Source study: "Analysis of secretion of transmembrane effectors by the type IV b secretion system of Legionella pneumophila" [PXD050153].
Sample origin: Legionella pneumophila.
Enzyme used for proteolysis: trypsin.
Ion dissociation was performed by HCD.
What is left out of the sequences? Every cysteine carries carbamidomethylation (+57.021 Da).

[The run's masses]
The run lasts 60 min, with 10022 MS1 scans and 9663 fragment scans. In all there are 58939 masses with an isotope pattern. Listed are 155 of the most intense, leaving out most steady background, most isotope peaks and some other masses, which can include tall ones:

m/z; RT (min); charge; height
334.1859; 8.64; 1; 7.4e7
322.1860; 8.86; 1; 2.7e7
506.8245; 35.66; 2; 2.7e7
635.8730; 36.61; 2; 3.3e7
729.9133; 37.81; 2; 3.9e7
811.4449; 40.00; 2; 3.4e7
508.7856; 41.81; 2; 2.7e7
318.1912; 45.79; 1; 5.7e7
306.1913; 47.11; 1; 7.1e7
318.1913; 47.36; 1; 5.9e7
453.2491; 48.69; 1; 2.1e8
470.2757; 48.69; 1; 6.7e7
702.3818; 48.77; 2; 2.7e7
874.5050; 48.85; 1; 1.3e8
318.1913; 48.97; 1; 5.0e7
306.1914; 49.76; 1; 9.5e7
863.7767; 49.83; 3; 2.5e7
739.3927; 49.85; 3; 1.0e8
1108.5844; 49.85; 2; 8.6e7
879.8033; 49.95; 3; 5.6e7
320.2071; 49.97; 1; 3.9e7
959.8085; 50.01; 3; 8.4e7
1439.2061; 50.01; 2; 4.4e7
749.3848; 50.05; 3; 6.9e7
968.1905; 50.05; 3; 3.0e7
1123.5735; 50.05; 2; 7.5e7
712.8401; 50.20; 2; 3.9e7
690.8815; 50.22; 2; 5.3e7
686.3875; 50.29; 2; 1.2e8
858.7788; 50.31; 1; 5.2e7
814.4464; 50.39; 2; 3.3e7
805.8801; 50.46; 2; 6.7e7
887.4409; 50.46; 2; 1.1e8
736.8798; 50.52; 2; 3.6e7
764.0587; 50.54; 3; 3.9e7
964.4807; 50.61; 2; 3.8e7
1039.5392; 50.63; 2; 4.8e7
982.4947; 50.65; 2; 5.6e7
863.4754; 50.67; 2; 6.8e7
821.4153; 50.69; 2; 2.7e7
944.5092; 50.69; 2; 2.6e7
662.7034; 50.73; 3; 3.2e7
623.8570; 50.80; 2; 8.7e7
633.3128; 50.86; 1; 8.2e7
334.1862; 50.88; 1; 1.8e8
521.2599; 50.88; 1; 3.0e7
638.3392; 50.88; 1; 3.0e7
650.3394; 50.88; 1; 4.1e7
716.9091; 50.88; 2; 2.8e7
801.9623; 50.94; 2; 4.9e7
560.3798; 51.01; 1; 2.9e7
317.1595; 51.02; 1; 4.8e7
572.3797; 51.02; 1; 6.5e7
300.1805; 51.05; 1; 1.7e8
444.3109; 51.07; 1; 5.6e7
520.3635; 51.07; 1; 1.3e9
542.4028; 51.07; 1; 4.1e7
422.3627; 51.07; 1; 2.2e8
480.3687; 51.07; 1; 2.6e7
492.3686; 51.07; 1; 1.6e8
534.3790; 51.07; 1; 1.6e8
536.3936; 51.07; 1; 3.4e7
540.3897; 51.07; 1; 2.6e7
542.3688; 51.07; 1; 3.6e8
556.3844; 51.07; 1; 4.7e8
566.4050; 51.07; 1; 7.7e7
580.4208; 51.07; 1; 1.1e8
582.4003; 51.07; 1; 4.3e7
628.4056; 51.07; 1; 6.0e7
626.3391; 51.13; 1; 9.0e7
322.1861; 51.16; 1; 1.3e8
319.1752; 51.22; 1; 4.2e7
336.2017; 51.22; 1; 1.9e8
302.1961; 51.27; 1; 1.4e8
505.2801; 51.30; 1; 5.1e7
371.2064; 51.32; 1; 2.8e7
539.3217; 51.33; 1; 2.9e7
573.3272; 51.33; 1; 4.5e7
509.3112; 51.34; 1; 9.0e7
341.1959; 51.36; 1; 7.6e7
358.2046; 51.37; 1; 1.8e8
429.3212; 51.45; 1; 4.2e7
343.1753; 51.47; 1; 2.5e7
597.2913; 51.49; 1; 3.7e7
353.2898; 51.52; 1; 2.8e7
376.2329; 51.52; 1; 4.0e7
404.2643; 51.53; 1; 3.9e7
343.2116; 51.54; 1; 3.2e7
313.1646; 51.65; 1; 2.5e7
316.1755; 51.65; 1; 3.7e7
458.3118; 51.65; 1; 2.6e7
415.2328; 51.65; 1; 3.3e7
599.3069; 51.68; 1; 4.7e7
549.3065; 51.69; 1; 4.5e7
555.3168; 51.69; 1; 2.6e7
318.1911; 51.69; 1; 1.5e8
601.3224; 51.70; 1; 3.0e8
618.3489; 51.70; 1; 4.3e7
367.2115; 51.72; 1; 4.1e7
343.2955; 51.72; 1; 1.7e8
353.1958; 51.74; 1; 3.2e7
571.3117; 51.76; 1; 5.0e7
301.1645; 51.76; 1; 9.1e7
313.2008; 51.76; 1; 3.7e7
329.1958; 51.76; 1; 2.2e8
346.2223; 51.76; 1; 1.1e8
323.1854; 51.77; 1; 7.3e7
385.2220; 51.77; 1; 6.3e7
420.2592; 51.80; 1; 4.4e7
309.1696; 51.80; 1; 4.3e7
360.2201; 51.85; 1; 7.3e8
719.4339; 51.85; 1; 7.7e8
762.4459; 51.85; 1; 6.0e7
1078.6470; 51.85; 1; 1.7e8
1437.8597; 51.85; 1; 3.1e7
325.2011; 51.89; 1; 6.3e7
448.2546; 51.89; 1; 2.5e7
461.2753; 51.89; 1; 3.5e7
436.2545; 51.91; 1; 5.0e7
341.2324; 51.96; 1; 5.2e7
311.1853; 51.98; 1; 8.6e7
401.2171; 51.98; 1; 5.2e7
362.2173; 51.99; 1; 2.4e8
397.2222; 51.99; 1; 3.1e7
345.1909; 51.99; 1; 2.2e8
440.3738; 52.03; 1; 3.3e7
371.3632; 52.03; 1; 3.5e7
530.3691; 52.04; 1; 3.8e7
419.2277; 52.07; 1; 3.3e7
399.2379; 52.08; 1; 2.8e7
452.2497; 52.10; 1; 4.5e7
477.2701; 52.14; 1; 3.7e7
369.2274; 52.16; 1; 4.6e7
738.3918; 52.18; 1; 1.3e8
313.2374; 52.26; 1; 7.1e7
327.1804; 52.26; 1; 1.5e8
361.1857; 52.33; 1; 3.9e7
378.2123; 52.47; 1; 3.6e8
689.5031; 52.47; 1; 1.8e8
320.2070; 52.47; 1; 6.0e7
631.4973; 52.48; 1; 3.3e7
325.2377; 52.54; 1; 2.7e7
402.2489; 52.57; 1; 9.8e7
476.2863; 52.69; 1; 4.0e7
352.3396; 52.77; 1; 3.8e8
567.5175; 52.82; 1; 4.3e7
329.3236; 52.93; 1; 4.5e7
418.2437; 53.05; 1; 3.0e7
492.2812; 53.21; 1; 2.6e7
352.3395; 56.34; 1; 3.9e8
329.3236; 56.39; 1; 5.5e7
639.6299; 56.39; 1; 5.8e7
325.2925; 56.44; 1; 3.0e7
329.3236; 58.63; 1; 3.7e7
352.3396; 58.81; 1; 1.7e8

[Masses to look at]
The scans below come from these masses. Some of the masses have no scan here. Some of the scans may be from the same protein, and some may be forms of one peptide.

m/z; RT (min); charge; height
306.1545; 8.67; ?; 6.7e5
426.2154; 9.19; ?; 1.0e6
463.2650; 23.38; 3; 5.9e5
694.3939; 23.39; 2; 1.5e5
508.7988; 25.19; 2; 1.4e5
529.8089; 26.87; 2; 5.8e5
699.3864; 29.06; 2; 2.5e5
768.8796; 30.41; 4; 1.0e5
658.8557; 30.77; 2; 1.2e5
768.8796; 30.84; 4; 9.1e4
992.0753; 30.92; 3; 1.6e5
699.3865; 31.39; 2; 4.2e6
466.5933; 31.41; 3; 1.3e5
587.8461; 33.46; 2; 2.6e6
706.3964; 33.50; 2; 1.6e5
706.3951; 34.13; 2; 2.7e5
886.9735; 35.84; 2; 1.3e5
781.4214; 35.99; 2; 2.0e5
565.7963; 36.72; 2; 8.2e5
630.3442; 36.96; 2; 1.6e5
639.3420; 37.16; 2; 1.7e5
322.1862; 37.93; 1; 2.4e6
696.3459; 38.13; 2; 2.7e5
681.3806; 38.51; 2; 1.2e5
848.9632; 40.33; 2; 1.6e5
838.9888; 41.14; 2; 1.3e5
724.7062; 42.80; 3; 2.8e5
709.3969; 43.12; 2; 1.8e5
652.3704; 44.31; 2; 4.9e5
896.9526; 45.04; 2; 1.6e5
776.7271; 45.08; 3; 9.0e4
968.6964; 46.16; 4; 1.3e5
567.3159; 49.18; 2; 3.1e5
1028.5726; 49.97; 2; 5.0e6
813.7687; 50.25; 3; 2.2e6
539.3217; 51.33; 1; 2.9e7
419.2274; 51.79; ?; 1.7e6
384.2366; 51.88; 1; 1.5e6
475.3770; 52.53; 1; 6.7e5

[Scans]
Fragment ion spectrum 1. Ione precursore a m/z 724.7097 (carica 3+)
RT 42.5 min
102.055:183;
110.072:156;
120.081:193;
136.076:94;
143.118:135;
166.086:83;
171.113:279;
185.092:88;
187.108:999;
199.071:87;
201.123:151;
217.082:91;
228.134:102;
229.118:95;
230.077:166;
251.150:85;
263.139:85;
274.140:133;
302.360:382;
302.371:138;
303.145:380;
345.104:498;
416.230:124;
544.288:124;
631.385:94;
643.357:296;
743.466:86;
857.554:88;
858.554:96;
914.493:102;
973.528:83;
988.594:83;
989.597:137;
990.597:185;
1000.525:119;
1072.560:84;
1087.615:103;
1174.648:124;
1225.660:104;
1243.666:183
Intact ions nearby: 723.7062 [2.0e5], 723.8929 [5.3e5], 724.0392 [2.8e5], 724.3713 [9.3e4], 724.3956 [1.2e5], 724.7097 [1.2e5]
Ranking:
* EGDLITIGEYEGQVAHIGIR at M+2, probability 30%
Protein: Mechanosensitive ion channel (JBK99_05950, A0A378KF10), if the peptide is right
Assignments: 102.055 [a1] | 110.072 [immonium H] | 136.076 [immonium Y]

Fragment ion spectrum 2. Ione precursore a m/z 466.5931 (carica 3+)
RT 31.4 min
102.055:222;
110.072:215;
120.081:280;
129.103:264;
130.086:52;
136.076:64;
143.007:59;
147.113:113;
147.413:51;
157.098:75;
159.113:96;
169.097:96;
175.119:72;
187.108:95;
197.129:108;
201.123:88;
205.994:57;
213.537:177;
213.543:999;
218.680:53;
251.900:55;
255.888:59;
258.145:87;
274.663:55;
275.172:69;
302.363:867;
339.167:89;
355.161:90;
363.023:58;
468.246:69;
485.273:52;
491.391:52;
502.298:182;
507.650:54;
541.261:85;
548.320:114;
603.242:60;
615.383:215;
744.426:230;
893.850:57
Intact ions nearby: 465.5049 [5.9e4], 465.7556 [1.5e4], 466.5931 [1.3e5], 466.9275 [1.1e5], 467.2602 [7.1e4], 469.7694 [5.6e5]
Ranking:
* VSPAEGIEINLQK, probability 99%
Protein: Sec translocon accessory complex subunit YajC (yajC, A0A129BXR8)
Assignments: 147.113 [y1] | 275.172 [y2] | 502.298 [y4] | 615.383 [y5] | 744.426 [y6] | 187.108 [b2] | 541.261 [b6] | 129.103 [y1-H2O] | 130.086 [y1-NH3] | 258.145 [y2-NH3] | 485.273 [y4-NH3] | 169.097 [b2-H2O] | 159.113 [a2] | 355.161 [internal PAEG] | 468.246 [internal PAEGI] | 102.055 [immonium E]

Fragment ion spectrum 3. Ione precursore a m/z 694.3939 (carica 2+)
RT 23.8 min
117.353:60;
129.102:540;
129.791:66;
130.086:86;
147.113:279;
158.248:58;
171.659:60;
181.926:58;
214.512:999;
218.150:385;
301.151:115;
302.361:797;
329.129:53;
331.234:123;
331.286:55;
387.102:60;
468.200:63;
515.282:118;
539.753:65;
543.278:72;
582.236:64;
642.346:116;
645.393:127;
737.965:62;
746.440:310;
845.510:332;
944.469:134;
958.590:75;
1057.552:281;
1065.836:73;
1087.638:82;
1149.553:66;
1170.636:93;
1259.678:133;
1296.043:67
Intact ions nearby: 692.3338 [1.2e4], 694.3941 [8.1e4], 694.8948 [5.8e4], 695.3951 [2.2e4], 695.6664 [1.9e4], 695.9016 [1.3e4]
Ranking:
* KGDEIVTSGGILAK, probability 99%
Protein: Sec translocon accessory complex subunit YajC (yajC, A0A129BXR8)
Assignments: 147.113 [y1] | 218.150 [y2] | 331.234 [y3] | 645.393 [y7] | 746.440 [y8] | 845.510 [y9] | 958.590 [y10] | 1087.638 [y11] | 1259.678 [y13] | 301.151 [b3] | 543.278 [b5] | 642.346 [b6] | 944.469 [b10] | 1057.552 [b11] | 1170.636 [b12] | 129.102 [y1-H2O] | 130.086 [y1-NH3] | 515.282 [a5]

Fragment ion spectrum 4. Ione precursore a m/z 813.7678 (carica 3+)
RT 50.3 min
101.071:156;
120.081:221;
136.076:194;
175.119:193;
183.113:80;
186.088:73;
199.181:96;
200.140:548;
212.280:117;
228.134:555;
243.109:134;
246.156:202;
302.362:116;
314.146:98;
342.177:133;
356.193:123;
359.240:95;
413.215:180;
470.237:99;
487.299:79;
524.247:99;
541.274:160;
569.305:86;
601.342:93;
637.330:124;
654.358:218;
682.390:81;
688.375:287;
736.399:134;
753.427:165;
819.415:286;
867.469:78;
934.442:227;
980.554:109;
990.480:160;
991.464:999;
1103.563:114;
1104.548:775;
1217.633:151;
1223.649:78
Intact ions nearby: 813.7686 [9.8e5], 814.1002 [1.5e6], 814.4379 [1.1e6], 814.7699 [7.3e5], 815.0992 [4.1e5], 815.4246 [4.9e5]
Ranking:
* NLNAQIVNLNQIIGN[+0.9840]MSNQIAR, probability 99%
Protein: DotF (dotF, O54615)
Assignments: 175.119 [y1] | 246.156 [y2] | 359.240 [y3] | 487.299 [y4] | 601.342 [y5] | 688.375 [y6] | 819.415 [y7] | 934.442 [y8] | 991.464 [y9] | 1104.548 [y10] | 1217.633 [y11] | 228.134 [b2] | 342.177 [b3] | 413.215 [b4] | 541.274 [b5] | 654.358 [b6] | 753.427 [b7] | 867.469 [b8] | 980.554 [b9] | 524.247 [b5-NH3] | 637.330 [b6-NH3] | 736.399 [b7-NH3] | 200.140 [a2] | 186.088 [internal NA] | 243.109 [internal NQ] | 314.146 [internal NAQ] | 356.193 [internal LNQ] | 470.237 [internal NLNQ] | 101.071 [immonium Q]

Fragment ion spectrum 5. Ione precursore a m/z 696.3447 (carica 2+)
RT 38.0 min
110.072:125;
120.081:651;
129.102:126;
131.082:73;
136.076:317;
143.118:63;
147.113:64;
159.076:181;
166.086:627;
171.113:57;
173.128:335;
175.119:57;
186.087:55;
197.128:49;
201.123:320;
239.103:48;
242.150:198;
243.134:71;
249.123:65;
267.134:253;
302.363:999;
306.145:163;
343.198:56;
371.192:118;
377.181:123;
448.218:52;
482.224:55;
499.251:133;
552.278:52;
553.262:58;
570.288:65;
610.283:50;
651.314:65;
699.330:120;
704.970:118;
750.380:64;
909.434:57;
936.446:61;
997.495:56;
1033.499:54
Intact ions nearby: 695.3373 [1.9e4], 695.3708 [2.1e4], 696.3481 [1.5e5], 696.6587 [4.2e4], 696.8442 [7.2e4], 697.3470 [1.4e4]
Ranking:
* AGLEQAELNAAGTF, probability 99%
Protein: Nodulation protein E (JBJ86_11725, A0AAN2UYH0)
Assignments: 166.086 [y1] | 267.134 [y2] | 242.150 [b3] | 371.192 [b4] | 499.251 [b5] | 570.288 [b6] | 699.330 [b7] | 997.495 [b10] | 249.123 [y2-H2O] | 306.145 [y3-H2O] | 377.181 [y4-H2O] | 448.218 [y5-H2O] | 482.224 [b5-NH3] | 552.278 [b6-H2O] | 553.262 [b6-NH3] | 909.434 [b9-NH3] | 343.198 [a4] | 131.082 [internal GT-CO] | 143.118 [internal GL-CO] | 159.076 [internal GT] | 171.113 [internal GL] | 186.087 [internal NA] | 243.134 [internal LE] | 120.081 [immonium F]

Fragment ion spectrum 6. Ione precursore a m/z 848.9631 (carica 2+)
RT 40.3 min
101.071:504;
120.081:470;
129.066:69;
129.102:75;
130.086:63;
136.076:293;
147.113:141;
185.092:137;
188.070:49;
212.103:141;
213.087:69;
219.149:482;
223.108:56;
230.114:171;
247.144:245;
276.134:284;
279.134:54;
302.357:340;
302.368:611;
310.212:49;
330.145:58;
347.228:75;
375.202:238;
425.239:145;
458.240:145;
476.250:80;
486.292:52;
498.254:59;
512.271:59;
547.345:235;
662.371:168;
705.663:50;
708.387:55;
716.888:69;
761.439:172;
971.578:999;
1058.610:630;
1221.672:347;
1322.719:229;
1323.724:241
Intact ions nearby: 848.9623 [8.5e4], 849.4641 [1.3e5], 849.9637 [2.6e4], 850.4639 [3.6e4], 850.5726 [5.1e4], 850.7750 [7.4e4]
Ranking:
* VFQTYSPIVDSITVK, probability 99%
Protein: Large ribosomal subunit protein bL19 (rplS, Q5ZYH7)
Assignments: 147.113 [y1] | 347.228 [y3] | 547.345 [y5] | 662.371 [y6] | 761.439 [y7] | 971.578 [y9] | 486.292 [y9++] | 1058.610 [y10] | 1221.672 [y11] | 1322.719 [y12] | 247.144 [b2] | 375.202 [b3] | 476.250 [b4] | 129.102 [y1-H2O] | 130.086 [y1-NH3] | 716.888 [y13-H2O++] | 458.240 [b4-H2O] | 219.149 [a2] | 185.092 [internal SP] | 212.103 [internal QT-H2O] | 230.114 [internal QT] | 276.134 [internal FQ] | 310.212 [internal PIV] | 425.239 [internal PIVD] | 512.271 [internal PIVDS] | 101.071 [immonium Q] | 120.081 [immonium F] | 136.076 [immonium Y] | 1323.724 [y12 isotope]

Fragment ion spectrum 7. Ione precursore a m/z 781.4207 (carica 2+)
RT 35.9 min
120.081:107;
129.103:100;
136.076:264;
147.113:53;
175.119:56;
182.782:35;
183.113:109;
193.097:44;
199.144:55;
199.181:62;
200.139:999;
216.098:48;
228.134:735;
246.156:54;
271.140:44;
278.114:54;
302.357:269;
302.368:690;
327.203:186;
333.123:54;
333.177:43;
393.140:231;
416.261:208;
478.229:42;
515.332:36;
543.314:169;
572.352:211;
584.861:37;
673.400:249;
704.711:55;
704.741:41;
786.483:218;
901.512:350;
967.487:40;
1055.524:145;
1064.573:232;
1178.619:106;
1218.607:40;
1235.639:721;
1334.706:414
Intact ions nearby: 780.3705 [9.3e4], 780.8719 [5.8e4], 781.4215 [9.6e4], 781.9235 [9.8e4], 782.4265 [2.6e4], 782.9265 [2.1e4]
Ranking:
* NIVGNYDLTGVGIAR, probability 99%
Protein: CAP domain-containing protein (NCTC12000_01035, A0A378K2B5)
Assignments: 175.119 [y1] | 246.156 [y2] | 416.261 [y4] | 515.332 [y5] | 572.352 [y6] | 673.400 [y7] | 786.483 [y8] | 901.512 [y9] | 1064.573 [y10] | 1178.619 [y11] | 1235.639 [y12] | 1334.706 [y13] | 228.134 [b2] | 327.203 [b3] | 1218.607 [y12-NH3] | 200.139 [a2] | 271.140 [internal VGN] | 136.076 [immonium Y]
Likely also present: YGGDISYNFPLGEK (2+), giving 147.113 [y1] | 278.114 [b3] | 333.177 [y3] | 393.140 [b4] | 543.314 [y5] | 967.487 [y8]

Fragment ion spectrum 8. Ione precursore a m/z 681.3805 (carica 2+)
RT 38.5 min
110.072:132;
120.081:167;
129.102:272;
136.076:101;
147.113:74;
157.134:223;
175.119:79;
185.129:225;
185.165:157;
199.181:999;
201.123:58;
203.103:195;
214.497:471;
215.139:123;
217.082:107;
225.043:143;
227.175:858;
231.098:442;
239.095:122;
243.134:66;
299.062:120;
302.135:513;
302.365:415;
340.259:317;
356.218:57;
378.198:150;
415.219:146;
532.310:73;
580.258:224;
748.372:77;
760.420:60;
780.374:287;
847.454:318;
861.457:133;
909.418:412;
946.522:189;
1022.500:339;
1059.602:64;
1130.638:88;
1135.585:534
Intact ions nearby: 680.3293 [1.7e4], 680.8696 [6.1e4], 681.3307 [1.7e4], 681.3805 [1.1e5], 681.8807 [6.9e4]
Ranking:
* LILLESISDSSGK, probability 99%
Protein: Mechanosensitive ion channel (JBK99_05950, A0A378KF10)
Assignments: 147.113 [y1] | 378.198 [y4] | 580.258 [y6] | 780.374 [y8] | 909.418 [y9] | 1022.500 [y10] | 1135.585 [y11] | 227.175 [b2] | 340.259 [b3] | 129.102 [y1-H2O] | 199.181 [a2] | 201.123 [internal SI] | 215.139 [internal LE-CO] | 217.082 [internal ES] | 243.134 [internal LE] | 356.218 [internal LLE]

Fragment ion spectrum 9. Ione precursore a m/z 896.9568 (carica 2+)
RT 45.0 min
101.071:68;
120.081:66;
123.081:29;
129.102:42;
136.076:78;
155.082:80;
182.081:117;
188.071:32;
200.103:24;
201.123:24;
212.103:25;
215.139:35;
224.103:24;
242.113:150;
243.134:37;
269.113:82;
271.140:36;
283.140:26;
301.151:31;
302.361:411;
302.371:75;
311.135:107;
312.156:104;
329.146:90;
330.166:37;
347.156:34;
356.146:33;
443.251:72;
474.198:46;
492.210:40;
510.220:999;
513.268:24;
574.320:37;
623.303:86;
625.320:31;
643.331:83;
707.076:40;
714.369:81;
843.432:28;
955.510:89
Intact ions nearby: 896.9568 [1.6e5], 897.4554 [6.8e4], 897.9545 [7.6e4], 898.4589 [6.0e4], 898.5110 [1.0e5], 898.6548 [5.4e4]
Ranking:
* DTIIEAAQLSQIPGSSY, probability 99%
Protein: NADH-quinone oxidoreductase subunit L (nuoL, A0A4Q5N984)
Assignments: 182.081 [y1] | 269.113 [y2] | 356.146 [y3] | 510.220 [y5] | 623.303 [y6] | 330.166 [b3] | 443.251 [b4] | 643.331 [b6] | 714.369 [b7] | 955.510 [b9] | 492.210 [y5-H2O] | 312.156 [b3-H2O] | 625.320 [b6-H2O] | 155.082 [internal PG] | 200.103 [internal AQ] | 201.123 [internal LS] | 215.139 [internal TI] | 224.103 [internal PGS-H2O] | 242.113 [internal PGS] | 243.134 [internal IE] | 271.140 [internal AAQ] | 329.146 [internal PGSS] | 101.071 [immonium Q] | 136.076 [immonium Y]

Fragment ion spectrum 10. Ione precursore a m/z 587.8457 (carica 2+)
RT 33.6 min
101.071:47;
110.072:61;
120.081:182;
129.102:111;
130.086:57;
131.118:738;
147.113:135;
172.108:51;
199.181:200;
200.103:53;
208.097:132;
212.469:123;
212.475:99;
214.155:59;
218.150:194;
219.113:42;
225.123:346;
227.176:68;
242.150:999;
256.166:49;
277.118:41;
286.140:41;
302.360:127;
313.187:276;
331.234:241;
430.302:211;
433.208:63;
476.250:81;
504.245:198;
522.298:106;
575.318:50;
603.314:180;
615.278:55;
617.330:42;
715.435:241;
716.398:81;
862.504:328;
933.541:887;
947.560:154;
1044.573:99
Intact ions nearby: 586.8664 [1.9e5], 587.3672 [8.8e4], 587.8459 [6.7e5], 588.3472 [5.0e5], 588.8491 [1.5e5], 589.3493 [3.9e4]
Ranking:
* LQAFEGVVIAK, probability 99%
Protein: Large ribosomal subunit protein bL19 (rplS, Q5ZYH7)
Assignments: 147.113 [y1] | 218.150 [y2] | 331.234 [y3] | 430.302 [y4] | 715.435 [y7] | 862.504 [y8] | 933.541 [y9] | 242.150 [b2] | 313.187 [b3] | 129.102 [y1-H2O] | 130.086 [y1-NH3] | 1044.573 [y10-NH3] | 522.298 [y10-H2O++] | 225.123 [b2-NH3] | 214.155 [a2] | 172.108 [internal QA-CO] | 200.103 [internal QA] | 219.113 [internal AF] | 256.166 [internal GVV] | 277.118 [internal FE] | 286.140 [internal EGV] | 433.208 [internal FEGV] | 101.071 [immonium Q] | 120.081 [immonium F]

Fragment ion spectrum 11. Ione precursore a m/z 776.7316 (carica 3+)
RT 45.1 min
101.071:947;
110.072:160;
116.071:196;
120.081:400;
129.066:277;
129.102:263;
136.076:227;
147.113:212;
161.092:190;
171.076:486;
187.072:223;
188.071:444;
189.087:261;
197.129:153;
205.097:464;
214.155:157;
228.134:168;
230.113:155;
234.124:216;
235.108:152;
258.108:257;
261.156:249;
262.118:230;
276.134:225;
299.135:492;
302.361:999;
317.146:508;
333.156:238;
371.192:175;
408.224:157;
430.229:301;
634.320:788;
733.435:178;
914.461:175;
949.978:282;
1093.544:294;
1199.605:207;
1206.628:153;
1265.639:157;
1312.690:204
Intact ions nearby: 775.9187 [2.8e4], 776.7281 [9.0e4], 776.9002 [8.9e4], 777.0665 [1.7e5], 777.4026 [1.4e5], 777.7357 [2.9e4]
Ranking:
* STQIAGEITDLSLDHLPEFNK, probability 99%
Protein: Nodulation protein E (JBJ86_11725, A0AAN2UYH0)
Assignments: 147.113 [y1] | 261.156 [y2] | 408.224 [y3] | 634.320 [y5] | 1199.605 [y10] | 1312.690 [y11] | 914.461 [y16++] | 949.978 [y17++] | 189.087 [b2] | 317.146 [b3] | 430.229 [b4] | 129.102 [y1-H2O] | 171.076 [b2-H2O] | 299.135 [b3-H2O] | 161.092 [a2] | 129.066 [internal AG] | 187.072 [internal GE] | 230.113 [internal TQ] | 234.124 [internal FN-CO] | 258.108 [internal AGE] | 262.118 [internal FN] | 371.192 [internal IAGE] | 101.071 [immonium Q] | 110.072 [immonium H] | 120.081 [immonium F]

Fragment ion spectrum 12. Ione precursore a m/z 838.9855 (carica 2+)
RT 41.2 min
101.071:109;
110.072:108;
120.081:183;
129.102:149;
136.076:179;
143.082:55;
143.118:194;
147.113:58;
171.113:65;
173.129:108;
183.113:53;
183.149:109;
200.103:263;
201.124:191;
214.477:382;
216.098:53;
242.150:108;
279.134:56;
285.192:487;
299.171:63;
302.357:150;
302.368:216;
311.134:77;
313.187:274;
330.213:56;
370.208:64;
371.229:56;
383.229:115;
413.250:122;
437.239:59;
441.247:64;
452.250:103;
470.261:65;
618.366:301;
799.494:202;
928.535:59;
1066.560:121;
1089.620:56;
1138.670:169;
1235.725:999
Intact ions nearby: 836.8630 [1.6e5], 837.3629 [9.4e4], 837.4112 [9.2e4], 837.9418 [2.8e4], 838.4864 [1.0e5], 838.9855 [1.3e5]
Ranking:
* AAGIQPPIEPITVELK at M+1, probability 99%
Protein: Mechanosensitive ion channel (JBK99_05950, A0A378KF10)
Assignments: 147.113 [y1] | 799.494 [y7] | 928.535 [y8] | 1138.670 [y10] | 1235.725 [y11] | 618.366 [y11++] | 143.082 [b2] | 200.103 [b3] | 313.187 [b4] | 441.247 [b5] | 129.102 [y1-H2O] | 371.229 [y3-H2O] | 285.192 [a4] | 413.250 [a5] | 242.150 [internal AGI] | 299.171 [internal GIQ] | 370.208 [internal AGIQ] | 437.239 [internal PPIE] | 101.071 [immonium Q]

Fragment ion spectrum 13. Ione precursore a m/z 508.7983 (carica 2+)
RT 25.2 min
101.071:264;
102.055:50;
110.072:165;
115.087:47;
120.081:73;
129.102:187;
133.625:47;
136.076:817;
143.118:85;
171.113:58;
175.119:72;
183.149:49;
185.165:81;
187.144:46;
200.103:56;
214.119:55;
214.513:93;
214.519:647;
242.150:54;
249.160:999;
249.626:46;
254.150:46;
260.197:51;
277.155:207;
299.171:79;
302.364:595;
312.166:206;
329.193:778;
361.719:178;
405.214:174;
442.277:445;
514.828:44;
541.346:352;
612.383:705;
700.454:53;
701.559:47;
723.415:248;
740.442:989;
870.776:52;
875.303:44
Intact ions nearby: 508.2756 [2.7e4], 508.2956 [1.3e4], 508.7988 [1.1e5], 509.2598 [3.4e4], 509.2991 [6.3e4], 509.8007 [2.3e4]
Ranking:
* YIQAVIPGR, probability 99%
Protein: DotF (dotF, O54615)
Assignments: 175.119 [y1] | 329.193 [y3] | 442.277 [y4] | 541.346 [y5] | 612.383 [y6] | 740.442 [y7] | 277.155 [b2] | 405.214 [b3] | 312.166 [y3-NH3] | 723.415 [y7-NH3] | 249.160 [a2] | 143.118 [internal AV-CO] | 171.113 [internal AV] | 200.103 [internal QA] | 242.150 [internal IQ] | 299.171 [internal QAV] | 101.071 [immonium Q] | 136.076 [immonium Y]

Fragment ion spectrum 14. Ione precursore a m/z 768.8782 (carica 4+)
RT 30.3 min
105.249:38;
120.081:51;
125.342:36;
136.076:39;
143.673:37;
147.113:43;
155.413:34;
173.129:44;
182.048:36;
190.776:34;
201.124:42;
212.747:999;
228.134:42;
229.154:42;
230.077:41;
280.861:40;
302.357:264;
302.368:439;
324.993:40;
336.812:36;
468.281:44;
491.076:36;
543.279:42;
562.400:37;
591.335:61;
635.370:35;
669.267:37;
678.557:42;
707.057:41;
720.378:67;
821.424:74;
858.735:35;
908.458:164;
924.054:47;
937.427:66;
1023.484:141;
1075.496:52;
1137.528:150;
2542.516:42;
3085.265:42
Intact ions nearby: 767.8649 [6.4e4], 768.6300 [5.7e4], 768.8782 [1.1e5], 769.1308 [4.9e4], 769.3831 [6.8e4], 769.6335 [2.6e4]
Ranking:
* LSINDVHYINAHGTGTQLNDSTETETIK at M+1, probability 65%
* LSINDVHYIN[+0.9840]AHGTGTQLNDSTETETIK, probability 20%
The extra dalton could be deamidation or an isotope peak.
Protein: Nodulation protein E (JBJ86_11725, A0AAN2UYH0)
Assignments, assuming the first: 147.113 [y1] | 591.335 [y5] | 720.378 [y6] | 821.424 [y7] | 908.458 [y8] | 1023.484 [y9] | 1137.528 [y10] | 201.124 [b2] | 543.279 [b5] | 173.129 [a2] | 136.076 [immonium Y]

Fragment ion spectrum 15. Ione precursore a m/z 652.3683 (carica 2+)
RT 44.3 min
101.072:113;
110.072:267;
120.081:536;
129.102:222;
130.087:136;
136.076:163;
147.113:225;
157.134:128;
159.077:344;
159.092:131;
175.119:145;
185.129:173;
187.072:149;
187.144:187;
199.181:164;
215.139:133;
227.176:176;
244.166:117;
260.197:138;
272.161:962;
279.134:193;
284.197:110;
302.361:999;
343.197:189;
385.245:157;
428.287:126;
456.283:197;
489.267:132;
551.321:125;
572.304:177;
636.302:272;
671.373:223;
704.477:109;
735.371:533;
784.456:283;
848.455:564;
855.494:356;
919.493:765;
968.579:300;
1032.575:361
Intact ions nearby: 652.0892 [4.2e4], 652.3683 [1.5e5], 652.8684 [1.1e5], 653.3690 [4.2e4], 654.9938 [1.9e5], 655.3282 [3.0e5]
Ranking:
* TGILALVM[+15.9949]NDIK, probability 99%
Protein: NADH-quinone oxidoreductase subunit L (nuoL, A0A4Q5N984)
Assignments: 147.113 [y1] | 260.197 [y2] | 489.267 [y4] | 636.302 [y5] | 735.371 [y6] | 848.455 [y7] | 919.493 [y8] | 1032.575 [y9] | 159.077 [b2] | 272.161 [b3] | 385.245 [b4] | 456.283 [b5] | 129.102 [y1-H2O] | 130.087 [y1-NH3] | 572.304 [y5-CH4SO] | 671.373 [y6-CH4SO] | 784.456 [y7-CH4SO] | 855.494 [y8-CH4SO] | 968.579 [y9-CH4SO] | 244.166 [a3] | 428.287 [a5] | 157.134 [internal LA-CO] | 185.129 [internal LA] | 199.181 [internal IL-CO] | 227.176 [internal IL] | 284.197 [internal GIL]

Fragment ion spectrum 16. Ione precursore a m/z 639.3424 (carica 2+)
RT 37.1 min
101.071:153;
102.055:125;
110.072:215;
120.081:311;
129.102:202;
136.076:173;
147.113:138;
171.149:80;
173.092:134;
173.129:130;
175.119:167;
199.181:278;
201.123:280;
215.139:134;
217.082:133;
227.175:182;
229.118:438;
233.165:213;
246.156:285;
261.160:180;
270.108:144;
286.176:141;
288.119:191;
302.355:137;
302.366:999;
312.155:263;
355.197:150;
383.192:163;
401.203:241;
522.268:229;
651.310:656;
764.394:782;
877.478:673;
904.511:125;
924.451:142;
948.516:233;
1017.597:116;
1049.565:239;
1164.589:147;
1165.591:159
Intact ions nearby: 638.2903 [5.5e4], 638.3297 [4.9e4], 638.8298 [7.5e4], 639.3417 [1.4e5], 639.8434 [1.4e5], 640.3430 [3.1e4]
Ranking:
* IDTALIEFEAR, probability 99%
Protein: Mechanosensitive ion channel (JBK99_05950, A0A378KF10)
Assignments: 175.119 [y1] | 246.156 [y2] | 522.268 [y4] | 651.310 [y5] | 764.394 [y6] | 877.478 [y7] | 948.516 [y8] | 1049.565 [y9] | 1164.589 [y10] | 229.118 [b2] | 401.203 [b4] | 312.155 [b3-H2O] | 383.192 [b4-H2O] | 201.123 [a2] | 173.092 [internal TA] | 199.181 [internal LI-CO] | 217.082 [internal DT] | 227.175 [internal LI] | 270.108 [internal DTA-H2O] | 286.176 [internal TAL] | 288.119 [internal DTA] | 102.055 [immonium E] | 120.081 [immonium F] | 1165.591 [y10 isotope]

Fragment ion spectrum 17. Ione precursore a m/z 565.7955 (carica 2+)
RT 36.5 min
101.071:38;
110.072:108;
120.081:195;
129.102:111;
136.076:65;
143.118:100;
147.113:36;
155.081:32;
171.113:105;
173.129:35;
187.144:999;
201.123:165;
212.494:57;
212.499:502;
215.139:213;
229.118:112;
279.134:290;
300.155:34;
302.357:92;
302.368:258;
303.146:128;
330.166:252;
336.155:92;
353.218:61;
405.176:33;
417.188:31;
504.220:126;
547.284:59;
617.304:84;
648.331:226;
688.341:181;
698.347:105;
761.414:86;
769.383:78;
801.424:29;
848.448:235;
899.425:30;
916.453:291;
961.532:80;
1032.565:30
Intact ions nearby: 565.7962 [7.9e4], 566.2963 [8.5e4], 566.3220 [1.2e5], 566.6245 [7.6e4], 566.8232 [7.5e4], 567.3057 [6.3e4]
Ranking:
* TIDIALSNHF, probability 99%
Protein: Nodulation protein E (JBJ86_11725, A0AAN2UYH0)
Assignments: 303.146 [y2] | 417.188 [y3] | 504.220 [y4] | 617.304 [y5] | 688.341 [y6] | 801.424 [y7] | 916.453 [y8] | 215.139 [b2] | 330.166 [b3] | 899.425 [y8-NH3] | 187.144 [a2] | 173.129 [internal LS-CO] | 201.123 [internal LS] | 229.118 [internal ID] | 300.155 [internal DIA] | 110.072 [immonium H] | 120.081 [immonium F]

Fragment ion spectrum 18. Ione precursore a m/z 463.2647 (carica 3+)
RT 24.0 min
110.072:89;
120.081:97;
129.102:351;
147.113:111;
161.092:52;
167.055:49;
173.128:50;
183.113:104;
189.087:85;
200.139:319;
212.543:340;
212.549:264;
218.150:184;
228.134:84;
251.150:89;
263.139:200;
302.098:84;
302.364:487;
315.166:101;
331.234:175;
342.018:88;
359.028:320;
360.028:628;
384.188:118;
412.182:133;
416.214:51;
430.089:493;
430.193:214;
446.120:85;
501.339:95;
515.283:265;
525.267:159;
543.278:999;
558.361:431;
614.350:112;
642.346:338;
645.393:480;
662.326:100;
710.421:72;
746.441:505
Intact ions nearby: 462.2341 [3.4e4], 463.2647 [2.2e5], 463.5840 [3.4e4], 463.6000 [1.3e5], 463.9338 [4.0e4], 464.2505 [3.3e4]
The same neutral mass as scan 3, in a different charge state and at about the same time. Recurring here: that scan's b5, b6, y1, y2, y3, y7 and y8.
Ranking:
* KGDEIVTSGGILAK, probability 99%
Protein: Sec translocon accessory complex subunit YajC (yajC, A0A129BXR8)
Assignments: 147.113 [y1] | 218.150 [y2] | 331.234 [y3] | 501.339 [y5] | 558.361 [y6] | 645.393 [y7] | 746.441 [y8] | 430.193 [b4] | 543.278 [b5] | 642.346 [b6] | 129.102 [y1-H2O] | 200.139 [y2-H2O] | 412.182 [b4-H2O] | 525.267 [b5-H2O] | 263.139 [b5-H2O++] | 515.283 [a5] | 614.350 [a6] | 161.092 [internal TS-CO] | 189.087 [internal TS] | 228.134 [internal GGI] | 302.098 [internal GDE] | 315.166 [internal SGGI]

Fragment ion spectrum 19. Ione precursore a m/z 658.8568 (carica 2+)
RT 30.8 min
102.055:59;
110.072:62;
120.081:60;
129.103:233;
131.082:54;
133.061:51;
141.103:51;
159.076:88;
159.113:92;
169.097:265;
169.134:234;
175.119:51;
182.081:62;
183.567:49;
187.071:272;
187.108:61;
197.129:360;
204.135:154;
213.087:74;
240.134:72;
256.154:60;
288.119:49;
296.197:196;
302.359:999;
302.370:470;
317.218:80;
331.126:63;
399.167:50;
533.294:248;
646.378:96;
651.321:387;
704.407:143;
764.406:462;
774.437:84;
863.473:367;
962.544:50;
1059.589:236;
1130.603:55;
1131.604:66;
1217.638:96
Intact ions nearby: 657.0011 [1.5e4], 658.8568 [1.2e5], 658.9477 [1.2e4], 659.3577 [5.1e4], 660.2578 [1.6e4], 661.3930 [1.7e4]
Ranking:
* VSAGDIQLSELGK, probability 99%
Protein: ABC transporter ATP-binding protein (cmpD, A0A131N1D7)
Assignments: 204.135 [y2] | 317.218 [y3] | 533.294 [y5] | 646.378 [y6] | 774.437 [y7] | 1130.603 [y11] | 1217.638 [y12] | 187.108 [b2] | 129.103 [y1-H2O] | 169.097 [b2-H2O] | 240.134 [b3-H2O] | 159.113 [a2] | 331.126 [internal SAGD] | 102.055 [immonium E] | 1131.604 [y11 isotope]

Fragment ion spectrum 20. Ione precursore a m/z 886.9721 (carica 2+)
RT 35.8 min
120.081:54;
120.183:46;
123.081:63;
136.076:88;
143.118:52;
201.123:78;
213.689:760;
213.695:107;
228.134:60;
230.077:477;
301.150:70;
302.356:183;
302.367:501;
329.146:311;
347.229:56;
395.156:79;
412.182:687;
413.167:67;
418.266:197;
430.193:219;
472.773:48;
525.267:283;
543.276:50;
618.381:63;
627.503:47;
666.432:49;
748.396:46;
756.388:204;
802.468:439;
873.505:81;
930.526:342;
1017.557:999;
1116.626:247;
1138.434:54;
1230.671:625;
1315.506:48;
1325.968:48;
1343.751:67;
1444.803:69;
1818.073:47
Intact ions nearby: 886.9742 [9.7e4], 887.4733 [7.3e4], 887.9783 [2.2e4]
Ranking:
* DNVTINVSGAPSSLASLK, probability 99%
Protein: chitinase (JBJ86_13710, A0AAN5PK09)
Assignments: 347.229 [y3] | 418.266 [y4] | 618.381 [y6] | 802.468 [y8] | 873.505 [y9] | 930.526 [y10] | 1017.557 [y11] | 1116.626 [y12] | 1230.671 [y13] | 1343.751 [y14] | 1444.803 [y15] | 230.077 [b2] | 329.146 [b3] | 430.193 [b4] | 543.276 [b5] | 756.388 [b7] | 412.182 [b4-H2O] | 413.167 [b4-NH3] | 525.267 [b5-H2O] | 301.150 [a3] | 201.123 [internal VT] | 228.134 [internal IN]

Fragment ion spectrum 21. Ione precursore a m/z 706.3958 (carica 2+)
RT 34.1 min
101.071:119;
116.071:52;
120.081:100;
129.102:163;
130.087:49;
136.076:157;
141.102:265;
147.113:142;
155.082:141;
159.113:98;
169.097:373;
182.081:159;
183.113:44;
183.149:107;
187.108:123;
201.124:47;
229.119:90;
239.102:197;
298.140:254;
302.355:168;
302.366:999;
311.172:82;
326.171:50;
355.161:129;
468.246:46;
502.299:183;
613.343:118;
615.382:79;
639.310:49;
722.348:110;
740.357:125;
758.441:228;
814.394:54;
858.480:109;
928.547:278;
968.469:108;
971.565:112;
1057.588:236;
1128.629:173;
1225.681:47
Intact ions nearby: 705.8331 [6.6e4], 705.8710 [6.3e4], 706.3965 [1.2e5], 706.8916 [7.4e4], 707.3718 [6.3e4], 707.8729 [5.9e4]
Against scan 2, the neutral mass is about 14.02 Da heavier. The peaks in common include scan 2's b2, y1, y4 and y5. Shifted by that mass: that scan's y6 to 758.441.
Ranking:
* VSPAEGIE[+14.0157]INLQK, probability 90%
Protein: Sec translocon accessory complex subunit YajC (yajC, A0A129BXR8)
Assignments: 147.113 [y1] | 502.299 [y4] | 615.382 [y5] | 758.441 [y6] | 928.547 [y8] | 1057.588 [y9] | 1128.629 [y10] | 1225.681 [y11] | 613.343 [y11++] | 187.108 [b2] | 129.102 [y1-H2O] | 130.087 [y1-NH3] | 169.097 [b2-H2O] | 159.113 [a2] | 298.140 [internal PAE] | 355.161 [internal PAEG] | 468.246 [internal PAEGI] | 101.071 [immonium Q]

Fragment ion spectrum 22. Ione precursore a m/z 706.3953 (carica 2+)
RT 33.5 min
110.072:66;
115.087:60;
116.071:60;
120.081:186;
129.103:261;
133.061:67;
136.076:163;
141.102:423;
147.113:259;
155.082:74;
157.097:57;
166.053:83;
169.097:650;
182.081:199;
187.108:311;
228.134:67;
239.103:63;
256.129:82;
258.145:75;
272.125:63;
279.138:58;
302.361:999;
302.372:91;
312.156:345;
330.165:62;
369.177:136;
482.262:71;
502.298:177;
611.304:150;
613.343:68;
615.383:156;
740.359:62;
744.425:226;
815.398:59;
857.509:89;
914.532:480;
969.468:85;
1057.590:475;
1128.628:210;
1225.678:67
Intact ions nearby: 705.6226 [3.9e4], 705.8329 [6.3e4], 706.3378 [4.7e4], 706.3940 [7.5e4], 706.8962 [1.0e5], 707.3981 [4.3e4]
The same precursor as scan 21. A modification may sit on another residue here, which would move the fragments between the two sites. The peaks in common include scan 21's b2, y1, y4, y5, y9, y10, y11 and y11++.
Ranking:
* VSPAE[+14.0157]GIEINLQK, probability 90%
Protein: Sec translocon accessory complex subunit YajC (yajC, A0A129BXR8)
Assignments: 147.113 [y1] | 502.298 [y4] | 615.383 [y5] | 744.425 [y6] | 857.509 [y7] | 914.532 [y8] | 1057.590 [y9] | 1128.628 [y10] | 1225.678 [y11] | 613.343 [y11++] | 187.108 [b2] | 129.103 [y1-H2O] | 258.145 [y2-NH3] | 169.097 [b2-H2O] | 228.134 [internal IN] | 256.129 [internal SPA] | 272.125 [internal AE[+14.0157]G] | 312.156 [internal PAE[+14.0157]] | 369.177 [internal PAE[+14.0157]G] | 482.262 [internal PAE[+14.0157]GI] | 611.304 [internal PAE[+14.0157]GIE]

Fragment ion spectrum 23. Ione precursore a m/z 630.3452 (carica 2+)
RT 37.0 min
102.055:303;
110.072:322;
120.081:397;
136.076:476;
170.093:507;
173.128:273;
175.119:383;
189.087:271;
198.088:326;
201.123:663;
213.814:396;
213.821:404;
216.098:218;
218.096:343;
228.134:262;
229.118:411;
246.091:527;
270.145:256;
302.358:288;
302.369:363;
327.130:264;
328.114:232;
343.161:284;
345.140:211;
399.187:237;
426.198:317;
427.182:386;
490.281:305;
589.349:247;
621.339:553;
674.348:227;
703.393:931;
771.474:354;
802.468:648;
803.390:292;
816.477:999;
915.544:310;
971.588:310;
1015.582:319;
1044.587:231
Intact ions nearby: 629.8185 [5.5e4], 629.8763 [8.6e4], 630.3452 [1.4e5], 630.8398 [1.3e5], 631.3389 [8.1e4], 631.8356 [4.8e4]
Ranking:
* QSEVINVLMAR, probability 99%
Protein: DotF (dotF, O54615)
Assignments: 175.119 [y1] | 490.281 [y4] | 589.349 [y5] | 703.393 [y6] | 816.477 [y7] | 915.544 [y8] | 1044.587 [y9] | 216.098 [b2] | 345.140 [b3] | 198.088 [b2-H2O] | 327.130 [b3-H2O] | 328.114 [b3-NH3] | 426.198 [b4-H2O] | 427.182 [b4-NH3] | 621.339 [parent-H2O++] | 102.055 [immonium E]

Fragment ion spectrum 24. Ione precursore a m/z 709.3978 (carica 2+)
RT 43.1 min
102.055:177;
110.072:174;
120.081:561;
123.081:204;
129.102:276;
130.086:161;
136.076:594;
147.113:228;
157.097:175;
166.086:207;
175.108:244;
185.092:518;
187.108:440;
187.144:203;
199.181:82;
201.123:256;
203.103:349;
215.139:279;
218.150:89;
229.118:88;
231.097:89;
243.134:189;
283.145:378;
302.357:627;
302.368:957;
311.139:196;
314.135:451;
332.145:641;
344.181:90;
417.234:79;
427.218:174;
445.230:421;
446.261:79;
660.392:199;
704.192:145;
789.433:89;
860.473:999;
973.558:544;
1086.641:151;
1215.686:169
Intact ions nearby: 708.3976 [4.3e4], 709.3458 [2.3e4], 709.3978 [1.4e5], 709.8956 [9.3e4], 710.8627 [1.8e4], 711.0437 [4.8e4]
Ranking:
* TTELIAETLDLAK, probability 90%
Protein: Mechanosensitive ion channel (JBK99_05950, A0A378KF10)
Assignments: 147.113 [y1] | 218.150 [y2] | 446.261 [y4] | 660.392 [y6] | 789.433 [y7] | 860.473 [y8] | 973.558 [y9] | 1086.641 [y10] | 1215.686 [y11] | 203.103 [b2] | 332.145 [b3] | 445.230 [b4] | 129.102 [y1-H2O] | 130.086 [y1-NH3] | 201.123 [y2-NH3] | 185.092 [b2-H2O] | 314.135 [b3-H2O] | 427.218 [b4-H2O] | 175.108 [a2] | 417.234 [a4] | 187.144 [internal TL-CO] | 215.139 [internal TL] | 229.118 [internal LD] | 231.097 [internal TE] | 243.134 [internal EL] | 344.181 [internal TEL] | 102.055 [immonium E]

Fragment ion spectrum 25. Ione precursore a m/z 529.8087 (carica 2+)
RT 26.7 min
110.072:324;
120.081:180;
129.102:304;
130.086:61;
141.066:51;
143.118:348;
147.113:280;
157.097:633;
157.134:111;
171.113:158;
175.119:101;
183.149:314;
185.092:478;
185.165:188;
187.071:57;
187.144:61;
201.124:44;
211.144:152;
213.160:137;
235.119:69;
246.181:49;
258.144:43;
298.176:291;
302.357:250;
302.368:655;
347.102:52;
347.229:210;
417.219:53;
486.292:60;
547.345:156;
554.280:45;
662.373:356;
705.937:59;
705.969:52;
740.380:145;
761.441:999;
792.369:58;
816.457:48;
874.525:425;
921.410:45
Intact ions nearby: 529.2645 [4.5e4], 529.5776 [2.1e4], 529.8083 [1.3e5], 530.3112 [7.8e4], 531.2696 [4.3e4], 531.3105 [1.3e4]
Against scan 6, this peptide measures about 638.31 Da lighter. Shared peaks include scan 6's y1, y3, y5, y6, y7 and y9++.
Ranking:
* SPIVDSITVK, probability 99%
Protein: Large ribosomal subunit protein bL19 (rplS, Q5ZYH7)
Assignments: 147.113 [y1] | 246.181 [y2] | 347.229 [y3] | 547.345 [y5] | 662.373 [y6] | 761.441 [y7] | 874.525 [y8] | 486.292 [y9++] | 185.092 [b2] | 298.176 [b3] | 129.102 [y1-H2O] | 130.086 [y1-NH3] | 157.097 [a2] | 183.149 [internal PI-CO] | 185.165 [internal IV-CO] | 201.124 [internal SI] | 211.144 [internal PI] | 213.160 [internal IV]

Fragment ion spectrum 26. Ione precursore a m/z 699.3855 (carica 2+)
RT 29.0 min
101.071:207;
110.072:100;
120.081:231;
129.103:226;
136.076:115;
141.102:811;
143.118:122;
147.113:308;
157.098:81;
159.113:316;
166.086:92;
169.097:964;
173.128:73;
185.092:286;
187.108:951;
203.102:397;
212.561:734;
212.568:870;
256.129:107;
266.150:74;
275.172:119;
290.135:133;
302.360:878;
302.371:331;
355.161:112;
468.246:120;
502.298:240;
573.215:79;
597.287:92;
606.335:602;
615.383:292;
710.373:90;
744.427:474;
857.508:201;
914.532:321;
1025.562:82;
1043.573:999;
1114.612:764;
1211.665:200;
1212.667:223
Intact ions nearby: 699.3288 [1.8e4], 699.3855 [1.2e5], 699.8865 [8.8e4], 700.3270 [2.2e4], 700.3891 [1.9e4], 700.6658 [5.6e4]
The same neutral mass as scan 2, at another charge, but 2 min earlier. Recurring here: scan 2's b2, y1, y2, y4, y5 and y6.
Ranking:
* VSPAEGIEINLQK, probability 99%
Protein: Sec translocon accessory complex subunit YajC (yajC, A0A129BXR8)
Assignments: 147.113 [y1] | 275.172 [y2] | 502.298 [y4] | 615.383 [y5] | 744.427 [y6] | 857.508 [y7] | 914.532 [y8] | 1043.573 [y9] | 1114.612 [y10] | 1211.665 [y11] | 606.335 [y11++] | 187.108 [b2] | 129.103 [y1-H2O] | 1025.562 [y9-H2O] | 169.097 [b2-H2O] | 266.150 [b3-H2O] | 159.113 [a2] | 157.098 [internal SP-CO] | 185.092 [internal SP] | 256.129 [internal SPA] | 355.161 [internal PAEG] | 468.246 [internal PAEGI] | 597.287 [internal PAEGIE] | 101.071 [immonium Q] | 1212.667 [y11 isotope]

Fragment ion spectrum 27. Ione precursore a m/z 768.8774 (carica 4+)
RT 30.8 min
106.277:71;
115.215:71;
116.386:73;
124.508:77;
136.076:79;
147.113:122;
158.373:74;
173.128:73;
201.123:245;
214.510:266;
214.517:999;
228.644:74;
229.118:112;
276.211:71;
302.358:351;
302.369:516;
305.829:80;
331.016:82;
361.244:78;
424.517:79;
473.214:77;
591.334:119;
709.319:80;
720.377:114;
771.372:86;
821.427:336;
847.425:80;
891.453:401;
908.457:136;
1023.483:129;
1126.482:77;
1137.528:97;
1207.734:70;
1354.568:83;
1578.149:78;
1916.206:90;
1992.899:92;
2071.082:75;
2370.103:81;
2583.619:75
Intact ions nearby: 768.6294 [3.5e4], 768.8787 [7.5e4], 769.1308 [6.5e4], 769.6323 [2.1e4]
Ranking:
* LSINDVHYINAHGTGTQLNDSTETETIK at M+1, probability 45%
* LSINDVHYINAHGTGTQ[+0.9840]LNDSTETETIK, probability 15%
* LSIN[+0.9840]DVHYINAHGTGTQLNDSTETETIK, probability 15%
* LSINDVHYIN[+0.9840]AHGTGTQLNDSTETETIK, probability 15%
The extra dalton could be deamidation or an isotope peak.
Protein: Nodulation protein E (JBJ86_11725, A0AAN2UYH0)
Assignments, assuming the first: 147.113 [y1] | 361.244 [y3] | 591.334 [y5] | 720.377 [y6] | 821.427 [y7] | 908.457 [y8] | 1023.483 [y9] | 1137.528 [y10] | 201.123 [b2] | 847.425 [b16++] | 173.128 [a2] | 136.076 [immonium Y]

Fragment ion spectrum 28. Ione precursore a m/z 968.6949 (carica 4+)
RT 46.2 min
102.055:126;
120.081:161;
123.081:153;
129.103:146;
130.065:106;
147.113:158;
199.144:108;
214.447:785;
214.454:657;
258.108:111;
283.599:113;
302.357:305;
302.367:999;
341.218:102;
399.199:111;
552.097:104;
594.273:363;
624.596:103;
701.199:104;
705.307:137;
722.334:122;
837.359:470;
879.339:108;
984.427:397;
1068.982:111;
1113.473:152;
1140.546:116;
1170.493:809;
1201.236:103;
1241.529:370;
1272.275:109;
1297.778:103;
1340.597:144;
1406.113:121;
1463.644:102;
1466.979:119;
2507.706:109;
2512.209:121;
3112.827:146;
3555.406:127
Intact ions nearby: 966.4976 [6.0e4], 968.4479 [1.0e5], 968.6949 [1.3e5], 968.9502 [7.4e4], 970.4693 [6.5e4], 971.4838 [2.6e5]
Ranking: unidentified

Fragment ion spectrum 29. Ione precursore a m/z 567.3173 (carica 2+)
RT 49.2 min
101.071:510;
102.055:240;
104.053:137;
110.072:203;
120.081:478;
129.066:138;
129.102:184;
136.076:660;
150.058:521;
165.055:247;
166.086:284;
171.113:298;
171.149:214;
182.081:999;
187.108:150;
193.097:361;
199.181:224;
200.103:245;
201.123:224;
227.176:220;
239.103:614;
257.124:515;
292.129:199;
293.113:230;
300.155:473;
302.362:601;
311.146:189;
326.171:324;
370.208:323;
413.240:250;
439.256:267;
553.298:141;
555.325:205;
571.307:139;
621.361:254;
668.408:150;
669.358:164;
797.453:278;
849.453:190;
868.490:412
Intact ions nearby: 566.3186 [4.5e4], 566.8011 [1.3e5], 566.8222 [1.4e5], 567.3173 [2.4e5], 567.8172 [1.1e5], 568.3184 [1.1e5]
Ranking:
* GAQILGEIIGY, probability 99%
Protein: Nodulation protein E (JBJ86_11725, A0AAN2UYH0)
Assignments: 182.081 [y1] | 239.103 [y2] | 129.066 [b2] | 257.124 [b3] | 370.208 [b4] | 669.358 [b7] | 101.071 [a2] | 300.155 [internal LGE] | 413.240 [internal ILGE] | 102.055 [immonium E] | 136.076 [immonium Y]

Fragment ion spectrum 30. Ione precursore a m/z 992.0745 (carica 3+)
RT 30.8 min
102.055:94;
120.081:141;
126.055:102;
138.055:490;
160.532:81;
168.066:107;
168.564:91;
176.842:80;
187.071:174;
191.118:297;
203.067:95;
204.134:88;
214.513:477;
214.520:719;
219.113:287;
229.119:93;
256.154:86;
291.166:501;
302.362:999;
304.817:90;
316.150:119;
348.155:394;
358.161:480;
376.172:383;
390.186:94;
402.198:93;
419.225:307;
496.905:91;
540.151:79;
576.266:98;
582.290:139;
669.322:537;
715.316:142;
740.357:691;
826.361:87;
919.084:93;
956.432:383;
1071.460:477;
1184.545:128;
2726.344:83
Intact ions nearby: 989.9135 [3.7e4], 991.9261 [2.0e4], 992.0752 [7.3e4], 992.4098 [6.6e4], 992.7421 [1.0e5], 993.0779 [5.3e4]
Ranking:
* FAELDSYDM[+15.9949]DQAGESDLDSEASYQSGK, probability 99%
Protein: DotF (dotF, O54615)
Assignments: 204.134 [y2] | 291.166 [y3] | 419.225 [y4] | 582.290 [y5] | 669.322 [y6] | 740.357 [y7] | 956.432 [y9] | 1071.460 [y10] | 1184.545 [y11] | 219.113 [b2] | 348.155 [b3] | 576.266 [b5] | 826.361 [b7] | 402.198 [y4-NH3] | 191.118 [a2] | 187.071 [internal GE] | 203.067 [internal DS] | 229.119 [internal LD] | 316.150 [internal LDS] | 358.161 [internal ELD] | 102.055 [immonium E] | 120.081 [immonium F]

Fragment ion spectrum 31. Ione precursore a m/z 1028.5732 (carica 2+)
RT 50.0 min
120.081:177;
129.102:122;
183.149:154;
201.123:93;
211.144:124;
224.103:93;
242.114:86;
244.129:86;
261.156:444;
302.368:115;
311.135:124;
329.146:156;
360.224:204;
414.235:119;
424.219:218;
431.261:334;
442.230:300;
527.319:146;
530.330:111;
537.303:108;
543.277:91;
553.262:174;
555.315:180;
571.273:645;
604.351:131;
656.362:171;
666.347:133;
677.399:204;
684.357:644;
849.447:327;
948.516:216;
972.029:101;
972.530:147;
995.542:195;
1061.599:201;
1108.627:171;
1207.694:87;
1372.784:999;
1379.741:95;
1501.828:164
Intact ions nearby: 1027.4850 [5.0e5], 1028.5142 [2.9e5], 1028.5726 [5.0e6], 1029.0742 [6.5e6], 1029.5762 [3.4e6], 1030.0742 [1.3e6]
Ranking:
* IPSGSLEPTLLVGDFVAVNK, probability 99%
Protein: Signal peptidase I (lepB-1, Q5ZUD3)
Assignments: 261.156 [y2] | 360.224 [y3] | 431.261 [y4] | 530.330 [y5] | 677.399 [y6] | 849.447 [y8] | 948.516 [y9] | 1061.599 [y10] | 1372.784 [y13] | 1501.828 [y14] | 972.029 [y19++] | 211.144 [b2] | 442.230 [b5] | 555.315 [b6] | 684.357 [b7] | 995.542 [b10] | 1108.627 [b11] | 1207.694 [b12] | 1379.741 [b14] | 129.102 [y1-H2O] | 244.129 [y2-NH3] | 414.235 [y4-NH3] | 424.219 [b5-H2O] | 537.303 [b6-H2O] | 666.347 [b7-H2O] | 183.149 [a2] | 527.319 [a6] | 656.362 [a7] | 201.123 [internal SL] | 224.103 [internal PSG-H2O] | 242.114 [internal PSG] | 329.146 [internal PSGS] | 571.273 [internal PSGSLE] | 120.081 [immonium F] | 972.530 [y19++ isotope]

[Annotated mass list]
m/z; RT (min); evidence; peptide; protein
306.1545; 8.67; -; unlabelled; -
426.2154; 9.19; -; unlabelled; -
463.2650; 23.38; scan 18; KGDEIVTSGGILAK; yajC
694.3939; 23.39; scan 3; KGDEIVTSGGILAK; yajC
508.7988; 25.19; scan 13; YIQAVIPGR; dotF
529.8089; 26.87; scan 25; SPIVDSITVK; rplS
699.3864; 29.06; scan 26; VSPAEGIEINLQK; yajC
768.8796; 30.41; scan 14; LSINDVHYINAHGTGTQLNDSTETETIK at M+1 (uncertain); Nodulation protein E (A0AAN2UYH0)
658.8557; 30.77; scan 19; VSAGDIQLSELGK; cmpD
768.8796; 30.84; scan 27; LSINDVHYINAHGTGTQLNDSTETETIK at M+1 (uncertain); Nodulation protein E (A0AAN2UYH0)
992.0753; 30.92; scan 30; FAELDSYDM[+15.9949]DQAGESDLDSEASYQSGK; dotF
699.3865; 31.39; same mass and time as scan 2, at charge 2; VSPAEGIEINLQK; yajC
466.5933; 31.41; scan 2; VSPAEGIEINLQK; yajC
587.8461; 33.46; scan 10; LQAFEGVVIAK; rplS
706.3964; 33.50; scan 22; VSPAE[+14.0157]GIEINLQK; yajC
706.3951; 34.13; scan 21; VSPAEGIE[+14.0157]INLQK; yajC
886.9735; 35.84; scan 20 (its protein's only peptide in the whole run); DNVTINVSGAPSSLASLK; chitinase (A0AAN5PK09) (rests on one peptide)
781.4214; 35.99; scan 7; NIVGNYDLTGVGIAR; CAP domain-containing protein (A0A378K2B5)
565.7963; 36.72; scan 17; TIDIALSNHF; Nodulation protein E (A0AAN2UYH0)
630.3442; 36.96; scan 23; QSEVINVLMAR; dotF
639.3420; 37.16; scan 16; IDTALIEFEAR; Mechanosensitive ion channel (A0A378KF10)
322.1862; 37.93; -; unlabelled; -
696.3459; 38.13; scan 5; AGLEQAELNAAGTF; Nodulation protein E (A0AAN2UYH0)
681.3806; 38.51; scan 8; LILLESISDSSGK; Mechanosensitive ion channel (A0A378KF10)
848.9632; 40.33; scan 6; VFQTYSPIVDSITVK; rplS
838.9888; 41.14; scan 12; AAGIQPPIEPITVELK at M+1; Mechanosensitive ion channel (A0A378KF10)
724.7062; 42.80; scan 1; EGDLITIGEYEGQVAHIGIR at M+2 (only a guess); Mechanosensitive ion channel (A0A378KF10), if the peptide is right
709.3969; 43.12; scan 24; TTELIAETLDLAK; Mechanosensitive ion channel (A0A378KF10)
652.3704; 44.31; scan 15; TGILALVM[+15.9949]NDIK; nuoL
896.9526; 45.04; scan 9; DTIIEAAQLSQIPGSSY; nuoL
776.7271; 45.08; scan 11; STQIAGEITDLSLDHLPEFNK; Nodulation protein E (A0AAN2UYH0)
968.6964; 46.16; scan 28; unlabelled; -
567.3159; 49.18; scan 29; GAQILGEIIGY; Nodulation protein E (A0AAN2UYH0)
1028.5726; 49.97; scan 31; IPSGSLEPTLLVGDFVAVNK; lepB-1
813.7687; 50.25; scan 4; NLNAQIVNLNQIIGN[+0.9840]MSNQIAR; dotF
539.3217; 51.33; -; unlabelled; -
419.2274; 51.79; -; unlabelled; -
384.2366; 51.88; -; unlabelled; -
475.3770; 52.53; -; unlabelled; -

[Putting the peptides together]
- Scans 2, 3, 18, 21, 22 and 26: 2 peptides of Sec translocon accessory complex subunit YajC (yajC, A0A129BXR8). These scans cover residues 60-73 and 84-96 of its 111 residues.
- Scans 4, 13, 23 and 30: 4 peptides of DotF (dotF, O54615). These scans cover residues 14-40, 158-190 and 211-219 of its 269 residues.
- Scans 5, 11, 14, 17, 27 and 29: 5 peptides of Nodulation protein E (JBJ86_11725, A0AAN2UYH0). These scans cover residues 46-66, 88-101, 248-258, 288-315 and 384-393 of its 409 residues.
- Scans 6, 10 and 25: 3 peptides of Large ribosomal subunit protein bL19 (rplS, Q5ZYH7). These scans cover residues 41-51 and 74-88 of its 121 residues.
- Scans 8, 12, 16 and 24: 4 peptides of Mechanosensitive ion channel (JBK99_05950, A0A378KF10). These scans cover residues 149-161, 495-507, 916-926 and 953-968 of its 983 residues. Scan 1 may belong here too.
- Scans 9 and 15: 2 peptides of NADH-quinone oxidoreductase subunit L (nuoL, A0A4Q5N984). These scans cover residues 308-319 and 413-429 of its 657 residues.